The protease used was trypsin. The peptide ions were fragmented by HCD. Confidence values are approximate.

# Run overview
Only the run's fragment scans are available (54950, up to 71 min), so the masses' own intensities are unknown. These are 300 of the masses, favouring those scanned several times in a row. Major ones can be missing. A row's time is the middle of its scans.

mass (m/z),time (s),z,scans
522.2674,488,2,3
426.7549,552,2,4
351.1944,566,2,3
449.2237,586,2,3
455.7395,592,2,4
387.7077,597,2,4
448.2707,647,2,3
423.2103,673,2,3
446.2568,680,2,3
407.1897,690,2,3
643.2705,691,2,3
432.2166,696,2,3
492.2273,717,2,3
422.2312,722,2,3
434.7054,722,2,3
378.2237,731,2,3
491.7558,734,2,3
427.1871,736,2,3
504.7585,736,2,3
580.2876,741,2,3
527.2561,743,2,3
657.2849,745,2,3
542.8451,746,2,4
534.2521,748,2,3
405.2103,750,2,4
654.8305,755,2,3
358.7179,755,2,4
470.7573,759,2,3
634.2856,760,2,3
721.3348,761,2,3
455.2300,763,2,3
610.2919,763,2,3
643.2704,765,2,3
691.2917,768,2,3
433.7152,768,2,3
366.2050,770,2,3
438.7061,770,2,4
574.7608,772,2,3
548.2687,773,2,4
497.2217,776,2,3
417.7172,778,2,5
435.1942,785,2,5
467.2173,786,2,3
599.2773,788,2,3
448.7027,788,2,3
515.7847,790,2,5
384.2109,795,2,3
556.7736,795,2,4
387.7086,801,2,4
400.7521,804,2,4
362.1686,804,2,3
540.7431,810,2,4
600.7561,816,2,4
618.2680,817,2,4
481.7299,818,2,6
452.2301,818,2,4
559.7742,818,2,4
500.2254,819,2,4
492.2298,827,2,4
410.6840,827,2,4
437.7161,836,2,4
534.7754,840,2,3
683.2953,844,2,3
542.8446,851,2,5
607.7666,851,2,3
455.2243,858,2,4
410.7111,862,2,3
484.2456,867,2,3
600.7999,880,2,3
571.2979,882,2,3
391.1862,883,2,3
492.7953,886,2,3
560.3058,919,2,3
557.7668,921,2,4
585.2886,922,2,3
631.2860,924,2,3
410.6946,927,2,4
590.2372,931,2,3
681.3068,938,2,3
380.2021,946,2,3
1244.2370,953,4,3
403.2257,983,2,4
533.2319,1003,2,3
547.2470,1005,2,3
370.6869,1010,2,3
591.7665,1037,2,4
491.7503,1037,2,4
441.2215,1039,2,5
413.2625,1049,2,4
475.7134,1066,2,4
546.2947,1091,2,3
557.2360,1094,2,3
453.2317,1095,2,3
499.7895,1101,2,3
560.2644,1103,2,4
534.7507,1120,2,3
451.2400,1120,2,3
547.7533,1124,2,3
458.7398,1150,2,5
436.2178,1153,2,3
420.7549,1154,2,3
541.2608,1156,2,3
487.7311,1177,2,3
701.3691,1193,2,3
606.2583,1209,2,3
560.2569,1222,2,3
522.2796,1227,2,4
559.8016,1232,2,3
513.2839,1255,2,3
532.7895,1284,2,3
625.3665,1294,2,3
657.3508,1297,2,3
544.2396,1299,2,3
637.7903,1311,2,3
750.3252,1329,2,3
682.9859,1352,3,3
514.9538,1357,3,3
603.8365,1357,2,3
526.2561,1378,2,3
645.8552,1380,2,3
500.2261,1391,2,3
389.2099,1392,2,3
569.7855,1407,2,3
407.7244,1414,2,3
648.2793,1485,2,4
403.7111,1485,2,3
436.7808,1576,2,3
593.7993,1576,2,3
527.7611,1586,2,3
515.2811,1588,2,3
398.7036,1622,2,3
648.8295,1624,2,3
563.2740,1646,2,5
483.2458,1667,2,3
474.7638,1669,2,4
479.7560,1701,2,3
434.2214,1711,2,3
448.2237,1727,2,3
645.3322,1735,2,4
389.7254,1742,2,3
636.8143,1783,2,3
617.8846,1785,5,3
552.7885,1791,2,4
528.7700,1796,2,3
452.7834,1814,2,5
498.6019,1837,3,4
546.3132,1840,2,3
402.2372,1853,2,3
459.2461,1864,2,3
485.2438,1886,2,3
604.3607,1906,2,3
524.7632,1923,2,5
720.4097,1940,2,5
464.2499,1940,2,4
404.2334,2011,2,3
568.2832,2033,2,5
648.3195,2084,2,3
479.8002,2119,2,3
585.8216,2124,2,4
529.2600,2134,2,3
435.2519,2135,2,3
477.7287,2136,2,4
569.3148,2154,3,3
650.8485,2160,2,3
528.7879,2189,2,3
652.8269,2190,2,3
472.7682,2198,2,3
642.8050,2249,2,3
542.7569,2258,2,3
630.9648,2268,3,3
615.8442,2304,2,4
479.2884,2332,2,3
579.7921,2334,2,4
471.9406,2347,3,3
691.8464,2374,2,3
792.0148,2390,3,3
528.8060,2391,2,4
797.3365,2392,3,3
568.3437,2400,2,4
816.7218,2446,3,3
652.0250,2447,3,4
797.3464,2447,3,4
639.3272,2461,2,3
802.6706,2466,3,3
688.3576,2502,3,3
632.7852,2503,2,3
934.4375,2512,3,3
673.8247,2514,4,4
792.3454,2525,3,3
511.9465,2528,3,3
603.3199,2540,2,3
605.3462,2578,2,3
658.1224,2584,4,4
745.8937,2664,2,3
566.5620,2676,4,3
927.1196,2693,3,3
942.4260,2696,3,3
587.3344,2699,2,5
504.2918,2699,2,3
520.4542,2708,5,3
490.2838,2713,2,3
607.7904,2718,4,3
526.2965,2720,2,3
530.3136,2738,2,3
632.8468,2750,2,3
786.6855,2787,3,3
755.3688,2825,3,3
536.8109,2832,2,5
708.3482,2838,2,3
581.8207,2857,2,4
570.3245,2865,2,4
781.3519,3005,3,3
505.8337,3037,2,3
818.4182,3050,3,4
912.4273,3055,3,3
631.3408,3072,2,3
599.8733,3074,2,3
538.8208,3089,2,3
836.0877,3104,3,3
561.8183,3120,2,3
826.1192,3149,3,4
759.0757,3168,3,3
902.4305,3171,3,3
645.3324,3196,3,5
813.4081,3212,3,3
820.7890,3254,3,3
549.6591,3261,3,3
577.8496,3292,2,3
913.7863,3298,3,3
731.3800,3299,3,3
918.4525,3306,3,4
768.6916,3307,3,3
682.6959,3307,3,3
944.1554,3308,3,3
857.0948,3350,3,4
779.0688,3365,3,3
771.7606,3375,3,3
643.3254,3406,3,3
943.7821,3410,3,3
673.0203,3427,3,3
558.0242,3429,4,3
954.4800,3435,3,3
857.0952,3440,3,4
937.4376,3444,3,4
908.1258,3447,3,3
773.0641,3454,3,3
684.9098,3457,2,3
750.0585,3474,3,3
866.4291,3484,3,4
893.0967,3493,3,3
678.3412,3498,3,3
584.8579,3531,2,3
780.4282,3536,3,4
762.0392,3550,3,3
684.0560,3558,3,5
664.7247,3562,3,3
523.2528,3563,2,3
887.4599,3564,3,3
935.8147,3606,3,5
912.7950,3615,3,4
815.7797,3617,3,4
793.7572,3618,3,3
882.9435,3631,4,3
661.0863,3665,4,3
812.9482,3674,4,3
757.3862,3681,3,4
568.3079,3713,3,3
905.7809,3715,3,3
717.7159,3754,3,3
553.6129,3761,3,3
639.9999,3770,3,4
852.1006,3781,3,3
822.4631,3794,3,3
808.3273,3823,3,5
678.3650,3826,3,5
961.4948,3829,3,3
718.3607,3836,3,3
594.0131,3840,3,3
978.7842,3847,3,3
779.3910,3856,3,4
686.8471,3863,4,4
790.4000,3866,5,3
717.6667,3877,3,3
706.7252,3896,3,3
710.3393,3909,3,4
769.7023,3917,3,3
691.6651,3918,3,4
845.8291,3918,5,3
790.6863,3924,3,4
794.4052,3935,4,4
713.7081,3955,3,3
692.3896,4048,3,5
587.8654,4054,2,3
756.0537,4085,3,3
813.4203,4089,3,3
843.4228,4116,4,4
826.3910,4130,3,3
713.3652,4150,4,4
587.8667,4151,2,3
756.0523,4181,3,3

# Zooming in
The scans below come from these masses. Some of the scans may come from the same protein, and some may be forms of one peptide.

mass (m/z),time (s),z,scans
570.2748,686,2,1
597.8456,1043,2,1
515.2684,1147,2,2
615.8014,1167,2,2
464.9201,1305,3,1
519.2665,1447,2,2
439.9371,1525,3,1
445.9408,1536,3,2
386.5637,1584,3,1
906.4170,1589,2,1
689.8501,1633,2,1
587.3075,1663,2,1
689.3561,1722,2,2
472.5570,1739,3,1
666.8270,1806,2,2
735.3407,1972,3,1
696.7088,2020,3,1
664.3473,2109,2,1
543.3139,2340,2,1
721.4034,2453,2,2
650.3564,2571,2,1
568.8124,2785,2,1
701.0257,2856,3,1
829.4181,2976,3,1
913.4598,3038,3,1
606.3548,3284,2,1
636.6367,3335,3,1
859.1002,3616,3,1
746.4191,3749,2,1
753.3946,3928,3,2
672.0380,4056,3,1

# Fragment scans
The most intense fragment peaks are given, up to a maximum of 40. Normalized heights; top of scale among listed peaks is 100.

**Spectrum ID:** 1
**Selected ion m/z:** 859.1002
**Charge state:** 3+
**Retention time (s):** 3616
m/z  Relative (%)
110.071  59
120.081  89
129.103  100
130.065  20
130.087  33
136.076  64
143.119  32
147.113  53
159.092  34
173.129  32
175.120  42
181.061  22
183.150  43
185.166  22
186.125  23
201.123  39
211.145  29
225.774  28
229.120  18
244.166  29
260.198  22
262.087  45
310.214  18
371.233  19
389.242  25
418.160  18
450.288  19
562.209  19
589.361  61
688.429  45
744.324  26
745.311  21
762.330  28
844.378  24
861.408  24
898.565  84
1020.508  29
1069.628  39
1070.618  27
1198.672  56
Top hit: NM[Oxidation]NWSLVSSENVEGNPIVTVELK, probability 0.90
Peak assignments: y1-18 = 129.103, y1-17 = 130.087, y1 = 147.113, Imm-W = 159.092, int SL-28 = 173.129, int PI-28 = 183.150, int SL = 201.123, int PI = 211.145, int VE = 229.120, y2 = 260.198, b2 = 262.087, int PIV = 310.214, y3-18 = 371.233, y3 = 389.242, int SSEN = 418.160, b4 = 562.209, y5 = 589.361, y6 = 688.429, b6-18 = 744.324, b6-17 = 745.311, b6 = 762.330, b7-17 = 844.378, b7 = 861.408, y8 = 898.565, y10 = 1069.628, y11 = 1198.672

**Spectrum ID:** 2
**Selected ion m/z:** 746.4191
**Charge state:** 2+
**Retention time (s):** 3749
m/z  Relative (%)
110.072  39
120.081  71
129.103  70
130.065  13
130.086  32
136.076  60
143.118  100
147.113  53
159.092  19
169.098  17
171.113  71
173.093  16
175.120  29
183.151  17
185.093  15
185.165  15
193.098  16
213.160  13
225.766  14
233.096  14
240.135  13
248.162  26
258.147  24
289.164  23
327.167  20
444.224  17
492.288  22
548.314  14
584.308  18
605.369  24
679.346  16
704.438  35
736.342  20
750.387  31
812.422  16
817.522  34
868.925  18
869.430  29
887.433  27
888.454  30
Top hit: VAENNFIVIMLTK, probability 0.99
Peak assignments: Imm-F = 120.081, y1-18 = 129.103, y1-17 = 130.086, a2 = 143.118, y1 = 147.113, b2 = 171.113, int IV-28 = 185.165, int IV = 213.160, y2 = 248.162, y4 = 492.288, y5 = 605.369, y6 = 704.438, y7 = 817.522

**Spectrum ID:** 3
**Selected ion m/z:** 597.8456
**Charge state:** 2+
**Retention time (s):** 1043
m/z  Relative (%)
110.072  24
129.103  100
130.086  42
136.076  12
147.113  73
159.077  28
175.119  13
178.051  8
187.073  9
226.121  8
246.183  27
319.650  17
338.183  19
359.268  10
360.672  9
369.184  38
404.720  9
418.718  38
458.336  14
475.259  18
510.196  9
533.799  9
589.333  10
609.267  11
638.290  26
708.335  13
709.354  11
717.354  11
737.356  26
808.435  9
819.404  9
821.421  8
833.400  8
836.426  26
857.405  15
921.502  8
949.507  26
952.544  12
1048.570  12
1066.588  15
Top hit: KNEEHVVLVK, probability 0.99
Peak assignments: Imm-H = 110.072, y1-18 = 129.103, y1-17 = 130.086, y1 = 147.113, b2-17 = 226.121, y2 = 246.183, b5^2 = 319.650, y3 = 359.268, b6-17^2 = 360.672, b6^2 = 369.184, b7^2 = 418.718, y4 = 458.336, b8^2 = 475.259, int NEEH = 510.196, y9^2 = 533.799, prec-17^2 = 589.333, b5 = 638.290, b6 = 737.356, a7 = 808.435, b7-17 = 819.404, b7 = 836.426, b8 = 949.507, y8 = 952.544, b9 = 1048.570, y9 = 1066.588

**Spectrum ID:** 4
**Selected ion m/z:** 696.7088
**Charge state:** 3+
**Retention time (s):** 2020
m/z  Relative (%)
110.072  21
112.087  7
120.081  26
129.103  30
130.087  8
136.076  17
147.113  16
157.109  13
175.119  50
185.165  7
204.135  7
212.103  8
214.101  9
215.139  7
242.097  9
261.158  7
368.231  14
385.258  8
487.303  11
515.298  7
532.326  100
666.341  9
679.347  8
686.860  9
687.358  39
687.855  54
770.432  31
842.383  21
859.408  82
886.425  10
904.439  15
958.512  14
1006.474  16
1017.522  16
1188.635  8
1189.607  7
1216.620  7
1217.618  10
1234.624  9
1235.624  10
Top hit: LRETSSETLLSTPWPSRK, probability 0.90
Peak assignments: Imm-R-17 = 112.087, y1-18 = 129.103, y1-17 = 130.087, y1 = 147.113, y4 = 487.303, y6 = 770.432, b8-18 = 886.425, b8 = 904.439, y8 = 958.512, b9 = 1017.522

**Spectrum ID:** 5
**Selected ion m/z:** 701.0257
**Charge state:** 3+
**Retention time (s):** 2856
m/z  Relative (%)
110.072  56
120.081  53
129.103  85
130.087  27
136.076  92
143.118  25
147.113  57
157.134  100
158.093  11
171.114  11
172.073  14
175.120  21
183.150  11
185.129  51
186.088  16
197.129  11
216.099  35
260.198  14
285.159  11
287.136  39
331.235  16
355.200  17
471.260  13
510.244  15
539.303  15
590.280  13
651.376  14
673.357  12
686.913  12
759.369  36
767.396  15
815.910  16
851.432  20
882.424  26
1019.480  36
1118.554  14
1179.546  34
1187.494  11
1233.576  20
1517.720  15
Top hit: none found

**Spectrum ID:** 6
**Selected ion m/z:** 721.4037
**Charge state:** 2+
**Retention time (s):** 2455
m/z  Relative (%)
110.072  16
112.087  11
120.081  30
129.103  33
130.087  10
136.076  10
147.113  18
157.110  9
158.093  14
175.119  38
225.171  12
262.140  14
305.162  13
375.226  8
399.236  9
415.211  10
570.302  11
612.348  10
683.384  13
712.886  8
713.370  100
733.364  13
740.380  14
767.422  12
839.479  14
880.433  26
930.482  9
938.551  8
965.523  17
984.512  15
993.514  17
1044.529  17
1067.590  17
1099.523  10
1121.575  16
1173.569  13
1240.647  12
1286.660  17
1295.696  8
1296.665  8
Top hit: RLNLDAVGVELDK, probability 0.99
Peak assignments: Imm-R-17 = 112.087, y1-18 = 129.103, y1-17 = 130.087, y1 = 147.113, y2 = 262.140, y3 = 375.226, b5 = 612.348, b6 = 683.384, prec-17^2 = 712.886, b8 = 839.479, b9 = 938.551, b10 = 1067.590, b12 = 1295.696

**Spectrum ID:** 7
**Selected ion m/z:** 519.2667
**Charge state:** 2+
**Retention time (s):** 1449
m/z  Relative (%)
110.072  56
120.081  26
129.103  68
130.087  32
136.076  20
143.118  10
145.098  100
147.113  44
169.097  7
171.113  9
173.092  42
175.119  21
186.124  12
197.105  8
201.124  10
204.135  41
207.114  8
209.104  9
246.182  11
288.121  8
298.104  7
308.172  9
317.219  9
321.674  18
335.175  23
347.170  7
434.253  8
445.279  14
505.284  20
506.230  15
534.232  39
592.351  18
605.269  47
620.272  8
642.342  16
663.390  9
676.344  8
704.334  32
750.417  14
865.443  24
Top hit: TADSAFGAAVK, probability 0.99
Peak assignments: Imm-F = 120.081, y1-18 = 129.103, y1-17 = 130.087, a2 = 145.098, y1 = 147.113, b2 = 173.092, y2 = 246.182, b3 = 288.121, y3 = 317.219, int AFGA = 347.170, y5 = 445.279, y6 = 592.351, y7 = 663.390, y8 = 750.417, y9 = 865.443

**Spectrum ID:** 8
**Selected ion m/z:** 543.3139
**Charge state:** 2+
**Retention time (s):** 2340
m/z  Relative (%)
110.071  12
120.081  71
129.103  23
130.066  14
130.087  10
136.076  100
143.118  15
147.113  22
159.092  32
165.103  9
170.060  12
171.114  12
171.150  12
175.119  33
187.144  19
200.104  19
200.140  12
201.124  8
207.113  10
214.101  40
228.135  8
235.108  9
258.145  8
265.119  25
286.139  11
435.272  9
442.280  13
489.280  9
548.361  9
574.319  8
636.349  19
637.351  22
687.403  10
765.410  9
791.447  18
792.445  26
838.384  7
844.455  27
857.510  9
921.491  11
Top hit: GIEVLQVAEK, probability 0.60; or LGDILLQGEK, probability 0.25; or none of these, probability 0.15
More than one sequence is compatible with the scan.
Peak assignments, assuming the first: y1-18 = 129.103, y1-17 = 130.087, a2 = 143.118, y1 = 147.113, b2 = 171.114, y2-18 = 258.145, y5 = 574.319, y6 = 687.403, b9-18 = 921.491

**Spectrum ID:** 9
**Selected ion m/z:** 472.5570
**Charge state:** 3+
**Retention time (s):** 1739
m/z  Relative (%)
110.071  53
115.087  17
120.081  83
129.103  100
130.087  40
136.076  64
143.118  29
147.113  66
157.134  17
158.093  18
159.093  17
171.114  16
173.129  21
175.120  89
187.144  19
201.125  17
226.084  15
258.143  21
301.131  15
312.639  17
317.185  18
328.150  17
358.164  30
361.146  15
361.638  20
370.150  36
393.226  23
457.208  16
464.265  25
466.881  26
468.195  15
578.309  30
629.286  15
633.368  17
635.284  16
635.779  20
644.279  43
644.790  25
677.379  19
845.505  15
Top hit: KGISAEDVNAAFR, carrying a calcium ion in place of two protons (+37.947 Da) at an undetermined site, probability 0.45; or KGLSAEDVNAAFR and a calcium ion in place of two protons (+37.947 Da), position not fixed by the fragments, probability 0.45
I/L variants: identical fragment masses.
Peak assignments, assuming the first: Imm-F = 120.081, int GI-28 = 143.118, y1-17 = 158.093, int GI = 171.114, int IS-28 = 173.129, y1 = 175.120, int IS = 201.125, b7-18^2 = 361.146, b7-17^2 = 361.638, b7^2 = 370.150, y3 = 393.226, y4 = 464.265, prec-17^3 = 466.881, b9-17^2 = 468.195, y5 = 578.309, y12-18^2 = 635.284, y12-17^2 = 635.779, y12^2 = 644.279, y6 = 677.379

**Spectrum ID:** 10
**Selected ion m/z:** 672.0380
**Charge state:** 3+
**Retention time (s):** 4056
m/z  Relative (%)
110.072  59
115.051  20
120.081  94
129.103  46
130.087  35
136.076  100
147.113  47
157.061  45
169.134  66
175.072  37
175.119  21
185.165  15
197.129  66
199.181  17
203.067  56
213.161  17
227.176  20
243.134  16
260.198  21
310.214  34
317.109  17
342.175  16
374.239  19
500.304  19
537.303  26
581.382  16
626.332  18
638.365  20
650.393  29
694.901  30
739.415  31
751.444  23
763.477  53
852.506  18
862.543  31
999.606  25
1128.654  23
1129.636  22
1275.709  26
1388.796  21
Top hit: SDNPVILFEHVLLYNLK, probability 0.99
Peak assignments: Imm-H = 110.072, Imm-F = 120.081, y1-18 = 129.103, y1-17 = 130.087, Imm-Y = 136.076, y1 = 147.113, int PV-28 = 169.134, a2 = 175.072, int VI-28 = 185.165, int PV = 197.129, int IL-28 = 199.181, b2 = 203.067, int VI = 213.161, int IL = 227.176, y2 = 260.198, int PVI = 310.214, b3 = 317.109, y3 = 374.239, y8^2 = 500.304, y4 = 537.303, b11^2 = 626.332, y10^2 = 638.365, y5 = 650.393, y11^2 = 694.901, b13^2 = 739.415, y12^2 = 751.444, y6 = 763.477, y7 = 862.543, y8 = 999.606, y9 = 1128.654, y10 = 1275.709, y11 = 1388.796

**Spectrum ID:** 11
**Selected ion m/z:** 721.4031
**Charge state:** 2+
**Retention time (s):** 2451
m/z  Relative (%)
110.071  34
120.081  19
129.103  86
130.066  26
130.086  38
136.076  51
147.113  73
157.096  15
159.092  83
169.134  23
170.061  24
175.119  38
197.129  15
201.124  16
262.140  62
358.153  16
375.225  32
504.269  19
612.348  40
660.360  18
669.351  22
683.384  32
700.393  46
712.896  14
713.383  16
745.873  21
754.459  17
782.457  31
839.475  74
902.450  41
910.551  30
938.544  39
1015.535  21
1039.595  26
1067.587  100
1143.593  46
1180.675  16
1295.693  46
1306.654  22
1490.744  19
The same precursor as scan 6 and at about the same time. Shared peaks include scan 6's b6, b8, b9, b10, b12, y1, y2 and y3.
Top hit: RLNLDAVGVELDK, probability 0.99
Peak assignments: y1-18 = 129.103, y1-17 = 130.086, y1 = 147.113, int VG = 157.096, y2 = 262.140, y3 = 375.225, y4 = 504.269, b5 = 612.348, y6 = 660.360, b6 = 683.384, prec-17^2 = 712.896, a7 = 754.459, b7 = 782.457, b8 = 839.475, a9 = 910.551, b9 = 938.544, a10 = 1039.595, b10 = 1067.587, b11 = 1180.675, b12 = 1295.693

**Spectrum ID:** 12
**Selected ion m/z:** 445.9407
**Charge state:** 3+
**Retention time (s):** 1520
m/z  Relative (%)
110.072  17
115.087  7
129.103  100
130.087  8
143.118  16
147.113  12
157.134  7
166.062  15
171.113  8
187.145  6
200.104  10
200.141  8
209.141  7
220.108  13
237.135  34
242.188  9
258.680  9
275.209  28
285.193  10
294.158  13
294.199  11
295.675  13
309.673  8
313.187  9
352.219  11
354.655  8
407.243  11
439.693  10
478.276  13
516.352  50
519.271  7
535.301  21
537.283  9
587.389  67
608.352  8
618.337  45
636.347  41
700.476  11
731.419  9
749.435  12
Top hit: VHGLAGTLAAGLKK, probability 0.99
Peak assignments: Imm-H = 110.072, y1-18 = 129.103, y1-17 = 130.087, int GL-28 = 143.118, y1 = 147.113, int GL = 171.113, int AAG = 200.104, a2 = 209.141, b2 = 237.135, int LK = 242.188, y5^2 = 258.680, y2 = 275.209, b3 = 294.158, y6^2 = 294.199, b7-18^2 = 309.673, int LAAG = 313.187, b4 = 407.243, b5 = 478.276, y5 = 516.352, b6 = 535.301, y6 = 587.389, a7 = 608.352, b7-18 = 618.337, b7 = 636.347, y7 = 700.476, b8-18 = 731.419, b8 = 749.435

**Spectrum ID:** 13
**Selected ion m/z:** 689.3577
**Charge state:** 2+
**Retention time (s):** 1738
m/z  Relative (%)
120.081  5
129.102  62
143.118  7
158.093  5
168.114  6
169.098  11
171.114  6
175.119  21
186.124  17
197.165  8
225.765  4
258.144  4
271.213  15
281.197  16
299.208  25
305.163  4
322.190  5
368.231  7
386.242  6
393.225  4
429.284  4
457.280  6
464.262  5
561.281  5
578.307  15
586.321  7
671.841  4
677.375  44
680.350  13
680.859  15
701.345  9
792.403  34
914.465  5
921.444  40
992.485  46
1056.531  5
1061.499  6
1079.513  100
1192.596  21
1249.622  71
Top hit: KGISAEDVNAAFR, probability 0.50; or KGLSAEDVNAAFR, probability 0.50
I/L variants: identical fragment masses.
Peak assignments, assuming the first: Imm-F = 120.081, int GI-28 = 143.118, y1-17 = 158.093, b2-18 = 168.114, b2-17 = 169.098, int GI = 171.114, y1 = 175.119, b2 = 186.124, int GIS = 258.144, a3 = 271.213, b3-18 = 281.197, b3 = 299.208, y2-17 = 305.163, y2 = 322.190, b4-18 = 368.231, b4 = 386.242, y3 = 393.225, a5 = 429.284, b5 = 457.280, y4 = 464.262, y5-17 = 561.281, y5 = 578.307, b6 = 586.321, y6 = 677.375, prec-18^2 = 680.350, b7 = 701.345, y7 = 792.403, b9 = 914.465, y8 = 921.444, y9 = 992.485, b11 = 1056.531, y10-18 = 1061.499, y10 = 1079.513, y11 = 1192.596, y12 = 1249.622

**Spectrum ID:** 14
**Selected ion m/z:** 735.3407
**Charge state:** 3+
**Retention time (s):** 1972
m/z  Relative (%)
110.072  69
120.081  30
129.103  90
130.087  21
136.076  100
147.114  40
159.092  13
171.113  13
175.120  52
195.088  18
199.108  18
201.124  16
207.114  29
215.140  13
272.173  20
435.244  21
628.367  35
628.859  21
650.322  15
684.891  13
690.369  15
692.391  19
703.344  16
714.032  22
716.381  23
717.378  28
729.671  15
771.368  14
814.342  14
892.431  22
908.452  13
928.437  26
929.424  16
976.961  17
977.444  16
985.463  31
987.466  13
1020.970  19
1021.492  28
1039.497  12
Top hit: YANSNIEIHTFNQSQYPR plus a sodium ion in place of a proton (+21.982 Da), site not determined, probability 0.90
Peak assignments: Imm-H = 110.072, Imm-F = 120.081, Imm-Y = 136.076, y1 = 175.120, a2 = 207.114, y2 = 272.173, y5 = 650.322, prec-17^3 = 729.671, y12^2 = 771.368, b7 = 814.342, y7 = 892.431, y15^2 = 928.437, y16-17^2 = 976.961, y16^2 = 985.463, y17^2 = 1020.970, y8-18 = 1021.492, y8 = 1039.497

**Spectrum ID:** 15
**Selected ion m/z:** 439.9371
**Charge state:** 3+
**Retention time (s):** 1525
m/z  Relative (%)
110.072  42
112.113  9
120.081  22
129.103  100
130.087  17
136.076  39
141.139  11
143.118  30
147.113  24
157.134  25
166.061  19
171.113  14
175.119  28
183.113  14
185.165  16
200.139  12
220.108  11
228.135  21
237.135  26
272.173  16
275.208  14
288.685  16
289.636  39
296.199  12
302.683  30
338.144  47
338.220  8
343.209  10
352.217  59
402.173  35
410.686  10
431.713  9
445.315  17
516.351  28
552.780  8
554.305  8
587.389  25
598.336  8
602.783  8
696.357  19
Top hit: VHGLAGT[Dehydrated]LAAGLKK, probability 0.35; or none of these, probability 0.65
Peak assignments: Imm-H = 110.072, y1-18 = 129.103, y1-17 = 130.087, y1 = 147.113, b2 = 237.135, y2 = 275.208, y4 = 445.315, y5 = 516.351, y6 = 587.389

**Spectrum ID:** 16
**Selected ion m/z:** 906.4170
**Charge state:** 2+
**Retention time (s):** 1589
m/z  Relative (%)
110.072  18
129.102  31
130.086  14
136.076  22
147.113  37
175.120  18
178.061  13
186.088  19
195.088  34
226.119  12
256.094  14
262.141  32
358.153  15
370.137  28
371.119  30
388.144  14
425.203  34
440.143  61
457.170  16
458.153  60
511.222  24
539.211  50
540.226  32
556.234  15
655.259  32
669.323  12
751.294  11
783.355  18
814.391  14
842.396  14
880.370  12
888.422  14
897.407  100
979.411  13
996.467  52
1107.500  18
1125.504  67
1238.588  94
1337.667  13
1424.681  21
Top hit: QGSDSVLEVNKDDYDK, probability 0.99
Peak assignments: y1-18 = 129.102, y1-17 = 130.086, Imm-Y = 136.076, y1 = 147.113, b2 = 186.088, b3-17 = 256.094, y2 = 262.141, b4-18 = 370.137, b4-17 = 371.119, b4 = 388.144, y3 = 425.203, b5-18 = 457.170, b5-17 = 458.153, y4 = 540.226, b6-18 = 556.234, y5 = 655.259, y11^2 = 669.323, y6 = 783.355, y15^2 = 842.396, y7-17 = 880.370, y7 = 897.407, y8 = 996.467, y9-18 = 1107.500, y9 = 1125.504, y10 = 1238.588, y11 = 1337.667, y12 = 1424.681

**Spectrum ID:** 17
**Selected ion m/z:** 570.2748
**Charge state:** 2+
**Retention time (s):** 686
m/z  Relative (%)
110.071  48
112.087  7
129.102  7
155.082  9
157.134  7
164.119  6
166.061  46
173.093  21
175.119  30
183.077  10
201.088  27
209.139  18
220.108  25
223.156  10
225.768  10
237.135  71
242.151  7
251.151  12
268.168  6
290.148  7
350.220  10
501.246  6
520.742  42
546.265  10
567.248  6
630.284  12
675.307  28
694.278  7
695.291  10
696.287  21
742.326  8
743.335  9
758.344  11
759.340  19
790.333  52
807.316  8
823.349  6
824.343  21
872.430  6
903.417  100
Top hit: VHLDEENQR, probability 0.99
Peak assignments: Imm-H = 110.071, Imm-R-17 = 112.087, y1 = 175.119, a2 = 209.139, int HL-28 = 223.156, b2 = 237.135, int HL = 251.151, b3 = 350.220, y8^2 = 520.742, y4 = 546.265, y5 = 675.307, y6 = 790.333, y7 = 903.417

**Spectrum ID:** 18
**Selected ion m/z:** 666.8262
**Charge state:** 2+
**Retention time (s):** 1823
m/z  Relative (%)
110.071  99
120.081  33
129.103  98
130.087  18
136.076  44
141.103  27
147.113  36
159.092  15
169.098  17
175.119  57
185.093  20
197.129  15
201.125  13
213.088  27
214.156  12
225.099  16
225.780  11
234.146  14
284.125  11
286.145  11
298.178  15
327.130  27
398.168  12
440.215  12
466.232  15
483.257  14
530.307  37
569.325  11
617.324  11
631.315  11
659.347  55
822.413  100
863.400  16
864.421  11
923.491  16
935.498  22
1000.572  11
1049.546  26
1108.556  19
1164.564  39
Top hit: APDNLYEGGLQR, probability 0.90
Peak assignments: Imm-Y = 136.076, a2 = 141.103, b2 = 169.098, y1 = 175.119, int PD-28 = 185.093, int PD = 213.088, b3 = 284.125, int PDN = 327.130, b4 = 398.168, int PDNL = 440.215, y5 = 530.307, y11^2 = 631.315, y6 = 659.347, y7 = 822.413, y8 = 935.498, y9 = 1049.546, y10 = 1164.564

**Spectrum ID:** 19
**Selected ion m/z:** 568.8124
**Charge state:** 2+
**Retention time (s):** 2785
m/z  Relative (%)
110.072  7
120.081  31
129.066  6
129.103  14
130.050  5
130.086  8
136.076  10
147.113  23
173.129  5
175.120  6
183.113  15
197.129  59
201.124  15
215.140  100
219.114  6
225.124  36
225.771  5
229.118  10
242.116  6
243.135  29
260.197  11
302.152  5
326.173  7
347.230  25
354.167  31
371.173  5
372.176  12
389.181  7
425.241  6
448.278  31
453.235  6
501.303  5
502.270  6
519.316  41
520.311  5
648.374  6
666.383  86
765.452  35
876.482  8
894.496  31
Top hit: ELEVFATSLK, probability 0.99
Peak assignments: Imm-F = 120.081, y1-18 = 129.103, y1-17 = 130.086, y1 = 147.113, int SL-28 = 173.129, int SL-18 = 183.113, int SL = 201.124, a2 = 215.140, int FA = 219.114, b2-18 = 225.124, int EV = 229.118, b2 = 243.135, y2 = 260.197, y3 = 347.230, b3-18 = 354.167, b3 = 372.176, y4 = 448.278, b4-18 = 453.235, y5-18 = 501.303, y5 = 519.316, y6-18 = 648.374, y6 = 666.383, y7 = 765.452, y8-18 = 876.482, y8 = 894.496

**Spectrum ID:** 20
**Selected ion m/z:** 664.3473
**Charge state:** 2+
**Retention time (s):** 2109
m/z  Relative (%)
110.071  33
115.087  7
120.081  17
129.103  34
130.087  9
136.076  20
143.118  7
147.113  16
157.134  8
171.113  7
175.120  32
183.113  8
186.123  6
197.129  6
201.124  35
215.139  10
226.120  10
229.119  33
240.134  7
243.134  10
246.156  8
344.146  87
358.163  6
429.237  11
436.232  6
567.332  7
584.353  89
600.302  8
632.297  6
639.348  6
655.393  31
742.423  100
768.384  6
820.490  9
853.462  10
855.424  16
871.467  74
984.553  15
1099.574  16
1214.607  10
Top hit: LDDLESAPAAVAR, probability 0.99
Peak assignments: int AV-28 = 143.118, int AV = 171.113, y1 = 175.120, a2 = 201.124, int LE-28 = 215.139, b2 = 229.119, int APA = 240.134, int LE = 243.134, y2 = 246.156, b3 = 344.146, int DLE = 358.163, y9^2 = 436.232, y6-17 = 567.332, y6 = 584.353, y7 = 655.393, y8 = 742.423, y9-18 = 853.462, y9 = 871.467, y10 = 984.553, y11 = 1099.574, y12 = 1214.607

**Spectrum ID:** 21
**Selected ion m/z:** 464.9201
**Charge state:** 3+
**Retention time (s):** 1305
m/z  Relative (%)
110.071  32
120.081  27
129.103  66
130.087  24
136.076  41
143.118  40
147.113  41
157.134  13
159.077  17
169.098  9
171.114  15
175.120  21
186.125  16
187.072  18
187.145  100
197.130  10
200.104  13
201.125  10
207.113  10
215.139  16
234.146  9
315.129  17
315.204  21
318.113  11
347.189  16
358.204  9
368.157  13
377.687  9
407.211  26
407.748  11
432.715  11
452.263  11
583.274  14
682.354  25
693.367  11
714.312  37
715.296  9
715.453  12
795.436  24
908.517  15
Top hit: VADAQIITEHPAK, probability 0.99
Peak assignments: Imm-H = 110.071, y1-18 = 129.103, y1-17 = 130.087, a2 = 143.118, y1 = 147.113, b2 = 171.114, y2-17 = 201.125, int DAQ = 315.129, y3 = 315.204, int TEH = 368.157, y4 = 452.263, y6 = 682.354, y7 = 795.436, y8 = 908.517

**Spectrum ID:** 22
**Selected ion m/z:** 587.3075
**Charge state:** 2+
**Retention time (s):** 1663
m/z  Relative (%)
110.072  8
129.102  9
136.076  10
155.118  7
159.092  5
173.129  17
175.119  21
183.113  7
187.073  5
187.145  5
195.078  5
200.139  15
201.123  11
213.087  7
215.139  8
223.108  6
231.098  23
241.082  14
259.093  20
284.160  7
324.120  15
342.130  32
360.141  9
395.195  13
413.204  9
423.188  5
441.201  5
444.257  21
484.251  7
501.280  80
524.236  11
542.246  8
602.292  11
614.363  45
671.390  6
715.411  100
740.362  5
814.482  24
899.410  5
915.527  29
Top hit: EETVTLGPATR, probability 0.99
Peak assignments: int TV-28 = 173.129, y1 = 175.119, int TV-18 = 183.113, int TL-28 = 187.145, int TV = 201.123, int TL = 215.139, a2 = 231.098, b2-18 = 241.082, b2 = 259.093, b3-18 = 342.130, b3 = 360.141, b4-18 = 441.201, y4 = 444.257, y5-17 = 484.251, y5 = 501.280, b5-18 = 542.246, y6 = 614.363, y7 = 715.411, y8 = 814.482, y9 = 915.527

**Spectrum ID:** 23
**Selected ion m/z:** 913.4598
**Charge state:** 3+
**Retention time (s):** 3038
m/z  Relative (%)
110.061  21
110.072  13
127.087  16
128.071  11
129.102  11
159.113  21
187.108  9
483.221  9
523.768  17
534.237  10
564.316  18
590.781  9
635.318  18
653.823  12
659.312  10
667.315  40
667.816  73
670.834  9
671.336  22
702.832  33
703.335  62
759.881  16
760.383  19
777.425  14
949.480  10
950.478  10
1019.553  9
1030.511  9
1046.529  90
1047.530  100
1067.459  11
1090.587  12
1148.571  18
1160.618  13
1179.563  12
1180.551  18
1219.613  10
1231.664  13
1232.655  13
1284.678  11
Top hit: RPLTVFGFDDAPHGHAEILFENVR with an M+1 precursor, probability 0.90
Peak assignments: Imm-H = 110.072, y6 = 777.425, y8 = 1019.553, y9 = 1090.587, b10 = 1148.571, b11 = 1219.613, y11 = 1284.678

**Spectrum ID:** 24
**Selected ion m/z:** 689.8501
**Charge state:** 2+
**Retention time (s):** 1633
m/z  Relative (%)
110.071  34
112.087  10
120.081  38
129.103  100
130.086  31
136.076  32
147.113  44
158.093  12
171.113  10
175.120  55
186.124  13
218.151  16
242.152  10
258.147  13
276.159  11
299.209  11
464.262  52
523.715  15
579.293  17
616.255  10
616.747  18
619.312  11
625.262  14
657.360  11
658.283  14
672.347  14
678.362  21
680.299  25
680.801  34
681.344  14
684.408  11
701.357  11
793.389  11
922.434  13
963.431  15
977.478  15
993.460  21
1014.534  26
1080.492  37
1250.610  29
Top hit: KGISAEDVN[Deamidated]AAFR, probability 0.50; or KGLSAEDVN[Deamidated]AAFR, probability 0.50
I/L variants: identical fragment masses.
Peak assignments, assuming the first: Imm-R-17 = 112.087, Imm-F = 120.081, y1-17 = 158.093, y1 = 175.120, b2 = 186.124, int GIS = 258.147, b3 = 299.209, y4 = 464.262, y5 = 579.293, y6 = 678.362, prec-17^2 = 681.344, b7 = 701.357, y7 = 793.389, y8 = 922.434, y9 = 993.460, y10 = 1080.492, y12 = 1250.610

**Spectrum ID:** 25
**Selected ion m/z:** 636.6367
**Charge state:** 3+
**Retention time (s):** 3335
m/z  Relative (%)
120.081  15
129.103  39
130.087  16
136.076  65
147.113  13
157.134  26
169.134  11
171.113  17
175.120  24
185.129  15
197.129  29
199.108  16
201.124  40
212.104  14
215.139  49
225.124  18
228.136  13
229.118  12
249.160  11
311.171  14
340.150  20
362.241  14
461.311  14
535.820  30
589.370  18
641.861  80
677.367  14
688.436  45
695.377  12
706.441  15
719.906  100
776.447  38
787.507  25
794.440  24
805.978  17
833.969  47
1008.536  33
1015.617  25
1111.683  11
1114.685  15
Top hit: unidentified

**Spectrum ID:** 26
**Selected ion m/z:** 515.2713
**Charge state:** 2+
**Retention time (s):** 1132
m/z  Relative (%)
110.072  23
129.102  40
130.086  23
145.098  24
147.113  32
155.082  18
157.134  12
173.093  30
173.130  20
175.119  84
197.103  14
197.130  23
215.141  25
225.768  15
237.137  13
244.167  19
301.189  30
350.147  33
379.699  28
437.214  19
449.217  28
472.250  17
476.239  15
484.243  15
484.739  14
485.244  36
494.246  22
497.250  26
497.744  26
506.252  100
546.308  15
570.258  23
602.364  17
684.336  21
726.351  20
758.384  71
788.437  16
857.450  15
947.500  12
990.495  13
Top hit: ATVPDHVYK, probability 0.95
Peak assignments: Imm-H = 110.072, y1-18 = 129.102, y1-17 = 130.086, a2 = 145.098, y1 = 147.113, b2-18 = 155.082, b2 = 173.093, a3 = 244.167, int PDH = 350.147, y6^2 = 379.699, int VPDH = 449.217, b5 = 484.243, y4 = 546.308, y6 = 758.384, y7 = 857.450

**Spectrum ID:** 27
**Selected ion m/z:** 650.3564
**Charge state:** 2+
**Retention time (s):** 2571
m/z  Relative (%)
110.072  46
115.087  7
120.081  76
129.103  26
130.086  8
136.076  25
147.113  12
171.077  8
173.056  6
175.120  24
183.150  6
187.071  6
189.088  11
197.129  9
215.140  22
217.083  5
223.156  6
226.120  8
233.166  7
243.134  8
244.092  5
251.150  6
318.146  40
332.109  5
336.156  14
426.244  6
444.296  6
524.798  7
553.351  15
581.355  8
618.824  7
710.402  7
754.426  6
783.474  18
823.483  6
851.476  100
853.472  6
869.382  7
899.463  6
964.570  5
Top hit: TSFIPSNPPALR, probability 0.99
Peak assignments: Imm-F = 120.081, b2-18 = 171.077, y1 = 175.120, b2 = 189.088, b3-18 = 318.146, b3 = 336.156, y8^2 = 426.244, y5 = 553.351, y7 = 754.426, y8 = 851.476, y9 = 964.570

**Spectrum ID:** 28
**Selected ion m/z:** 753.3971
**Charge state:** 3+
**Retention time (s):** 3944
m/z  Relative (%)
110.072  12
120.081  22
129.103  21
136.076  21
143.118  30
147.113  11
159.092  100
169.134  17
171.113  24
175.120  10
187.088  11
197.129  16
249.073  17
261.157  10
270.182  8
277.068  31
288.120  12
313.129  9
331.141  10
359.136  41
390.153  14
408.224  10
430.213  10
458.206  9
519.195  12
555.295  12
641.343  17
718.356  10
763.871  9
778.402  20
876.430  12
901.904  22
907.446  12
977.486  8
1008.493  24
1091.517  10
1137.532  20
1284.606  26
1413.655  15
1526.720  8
Top hit: GIVTDAITTPVVNTSAYFFNK, probability 0.99
Peak assignments: Imm-F = 120.081, y1-18 = 129.103, Imm-Y = 136.076, a2 = 143.118, y1 = 147.113, b2 = 171.113, y2 = 261.157, b3 = 270.182, int TDA = 288.120, y3 = 408.224, int YFF = 458.206, y4 = 555.295, y5 = 718.356, y7 = 876.430, y8 = 977.486, y9 = 1091.517

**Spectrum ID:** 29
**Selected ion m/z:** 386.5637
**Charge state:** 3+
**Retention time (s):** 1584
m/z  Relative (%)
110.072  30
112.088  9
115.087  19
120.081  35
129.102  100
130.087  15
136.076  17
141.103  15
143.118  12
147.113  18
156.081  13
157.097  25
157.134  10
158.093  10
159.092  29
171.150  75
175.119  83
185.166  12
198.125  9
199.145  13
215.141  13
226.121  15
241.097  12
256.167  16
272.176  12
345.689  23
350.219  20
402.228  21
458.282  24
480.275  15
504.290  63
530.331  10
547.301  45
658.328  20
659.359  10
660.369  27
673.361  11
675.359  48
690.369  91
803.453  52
Top hit: VVGVLWSNKR, probability 0.99
Peak assignments: Imm-R-17 = 112.088, int VG-28 = 129.102, int VG = 157.097, y1-17 = 158.093, Imm-W = 159.092, a2 = 171.150, y1 = 175.119, b2 = 199.145, b3 = 256.167, y5^2 = 345.689, y6^2 = 402.228, y8^2 = 480.275, y4 = 504.290, y5 = 690.369, y6 = 803.453

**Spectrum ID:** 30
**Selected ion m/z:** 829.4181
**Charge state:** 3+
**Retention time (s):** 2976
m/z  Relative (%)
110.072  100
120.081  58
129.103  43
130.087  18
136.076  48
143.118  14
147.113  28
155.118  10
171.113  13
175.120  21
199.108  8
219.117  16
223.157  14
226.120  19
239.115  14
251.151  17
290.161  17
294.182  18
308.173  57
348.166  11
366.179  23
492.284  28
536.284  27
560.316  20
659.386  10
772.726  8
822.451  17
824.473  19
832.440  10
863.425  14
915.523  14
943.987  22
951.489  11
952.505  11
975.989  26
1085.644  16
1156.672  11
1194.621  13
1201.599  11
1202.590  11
Top hit: AVHLDPQPFDM[Oxidation]ERDLLTPTFK, probability 0.90
Peak assignments: Imm-H = 110.072, Imm-F = 120.081, y1-18 = 129.103, y1-17 = 130.087, a2 = 143.118, y1 = 147.113, b2 = 171.113, int TP = 199.108, int HL-28 = 223.157, int PQ = 226.120, int HL = 251.151, b3-18 = 290.161, y2 = 294.182, b3 = 308.173, int HLD = 366.179, y4 = 492.284, b5 = 536.284, y14^2 = 863.425, y16-64^2 = 943.987, y16^2 = 975.989

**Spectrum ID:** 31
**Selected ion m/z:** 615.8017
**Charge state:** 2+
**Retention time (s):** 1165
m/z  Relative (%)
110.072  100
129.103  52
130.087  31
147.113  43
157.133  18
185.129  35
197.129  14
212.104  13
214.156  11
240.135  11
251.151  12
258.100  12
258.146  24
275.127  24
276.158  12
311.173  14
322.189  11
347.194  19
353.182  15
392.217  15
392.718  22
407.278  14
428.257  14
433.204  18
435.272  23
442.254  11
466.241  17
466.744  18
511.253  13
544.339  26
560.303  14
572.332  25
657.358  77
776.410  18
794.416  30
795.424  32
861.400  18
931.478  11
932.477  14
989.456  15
Top hit: QLQAEEVGGGDK, probability 0.90
Peak assignments: y1-18 = 129.103, y1-17 = 130.087, y1 = 147.113, a2 = 214.156, b3-17 = 353.182, y5 = 433.204, y9 = 861.400, y10 = 989.456

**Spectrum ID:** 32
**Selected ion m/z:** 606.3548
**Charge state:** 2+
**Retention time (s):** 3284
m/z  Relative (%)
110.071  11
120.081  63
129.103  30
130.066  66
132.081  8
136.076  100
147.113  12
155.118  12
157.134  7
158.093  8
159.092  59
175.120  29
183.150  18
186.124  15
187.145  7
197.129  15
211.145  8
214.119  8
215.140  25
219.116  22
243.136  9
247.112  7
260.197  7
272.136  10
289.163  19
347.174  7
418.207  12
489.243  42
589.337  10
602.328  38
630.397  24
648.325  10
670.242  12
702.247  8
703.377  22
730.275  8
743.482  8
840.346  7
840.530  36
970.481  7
Top hit: ELEPISLLAAR, probability 0.99
Peak assignments: y1-17 = 158.093, y1 = 175.120, a2 = 215.140, b2 = 243.136, y6 = 630.397, y7 = 743.482, y8 = 840.530

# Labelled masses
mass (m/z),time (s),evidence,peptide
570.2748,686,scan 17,VHLDEENQR
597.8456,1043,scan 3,KNEEHVVLVK
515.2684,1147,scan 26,ATVPDHVYK
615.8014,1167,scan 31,QLQAEEVGGGDK
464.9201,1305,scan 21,VADAQIITEHPAK
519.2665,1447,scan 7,TADSAFGAAVK
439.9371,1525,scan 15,VHGLAGT[Dehydrated]LAAGLKK (only a guess)
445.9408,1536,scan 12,VHGLAGTLAAGLKK
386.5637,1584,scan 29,VVGVLWSNKR
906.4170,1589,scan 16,QGSDSVLEVNKDDYDK
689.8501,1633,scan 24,KGISAEDVN[Deamidated]AAFR (I or L uncertain)
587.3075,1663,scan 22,EETVTLGPATR
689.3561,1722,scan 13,KGISAEDVNAAFR (I or L uncertain)
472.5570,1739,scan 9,"KGISAEDVNAAFR plus a calcium ion in place of two protons (+37.947 Da), site not determined (I or L uncertain)"
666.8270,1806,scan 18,APDNLYEGGLQR
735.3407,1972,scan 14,"YANSNIEIHTFNQSQYPR and a sodium ion in place of a proton (+21.982 Da), position not fixed by the fragments"
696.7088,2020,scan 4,LRETSSETLLSTPWPSRK
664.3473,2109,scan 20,LDDLESAPAAVAR
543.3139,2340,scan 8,GIEVLQVAEK (uncertain)
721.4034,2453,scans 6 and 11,RLNLDAVGVELDK
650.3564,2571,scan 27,TSFIPSNPPALR
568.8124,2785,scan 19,ELEVFATSLK
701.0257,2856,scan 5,unknown
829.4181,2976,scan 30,AVHLDPQPFDM[Oxidation]ERDLLTPTFK
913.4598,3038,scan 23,RPLTVFGFDDAPHGHAEILFENVR with an M+1 precursor
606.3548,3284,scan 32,ELEPISLLAAR
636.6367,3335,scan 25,unknown
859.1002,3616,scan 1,NM[Oxidation]NWSLVSSENVEGNPIVTVELK
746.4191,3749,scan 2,VAENNFIVIMLTK
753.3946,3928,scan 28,GIVTDAITTPVVNTSAYFFNK
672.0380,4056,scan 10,SDNPVILFEHVLLYNLK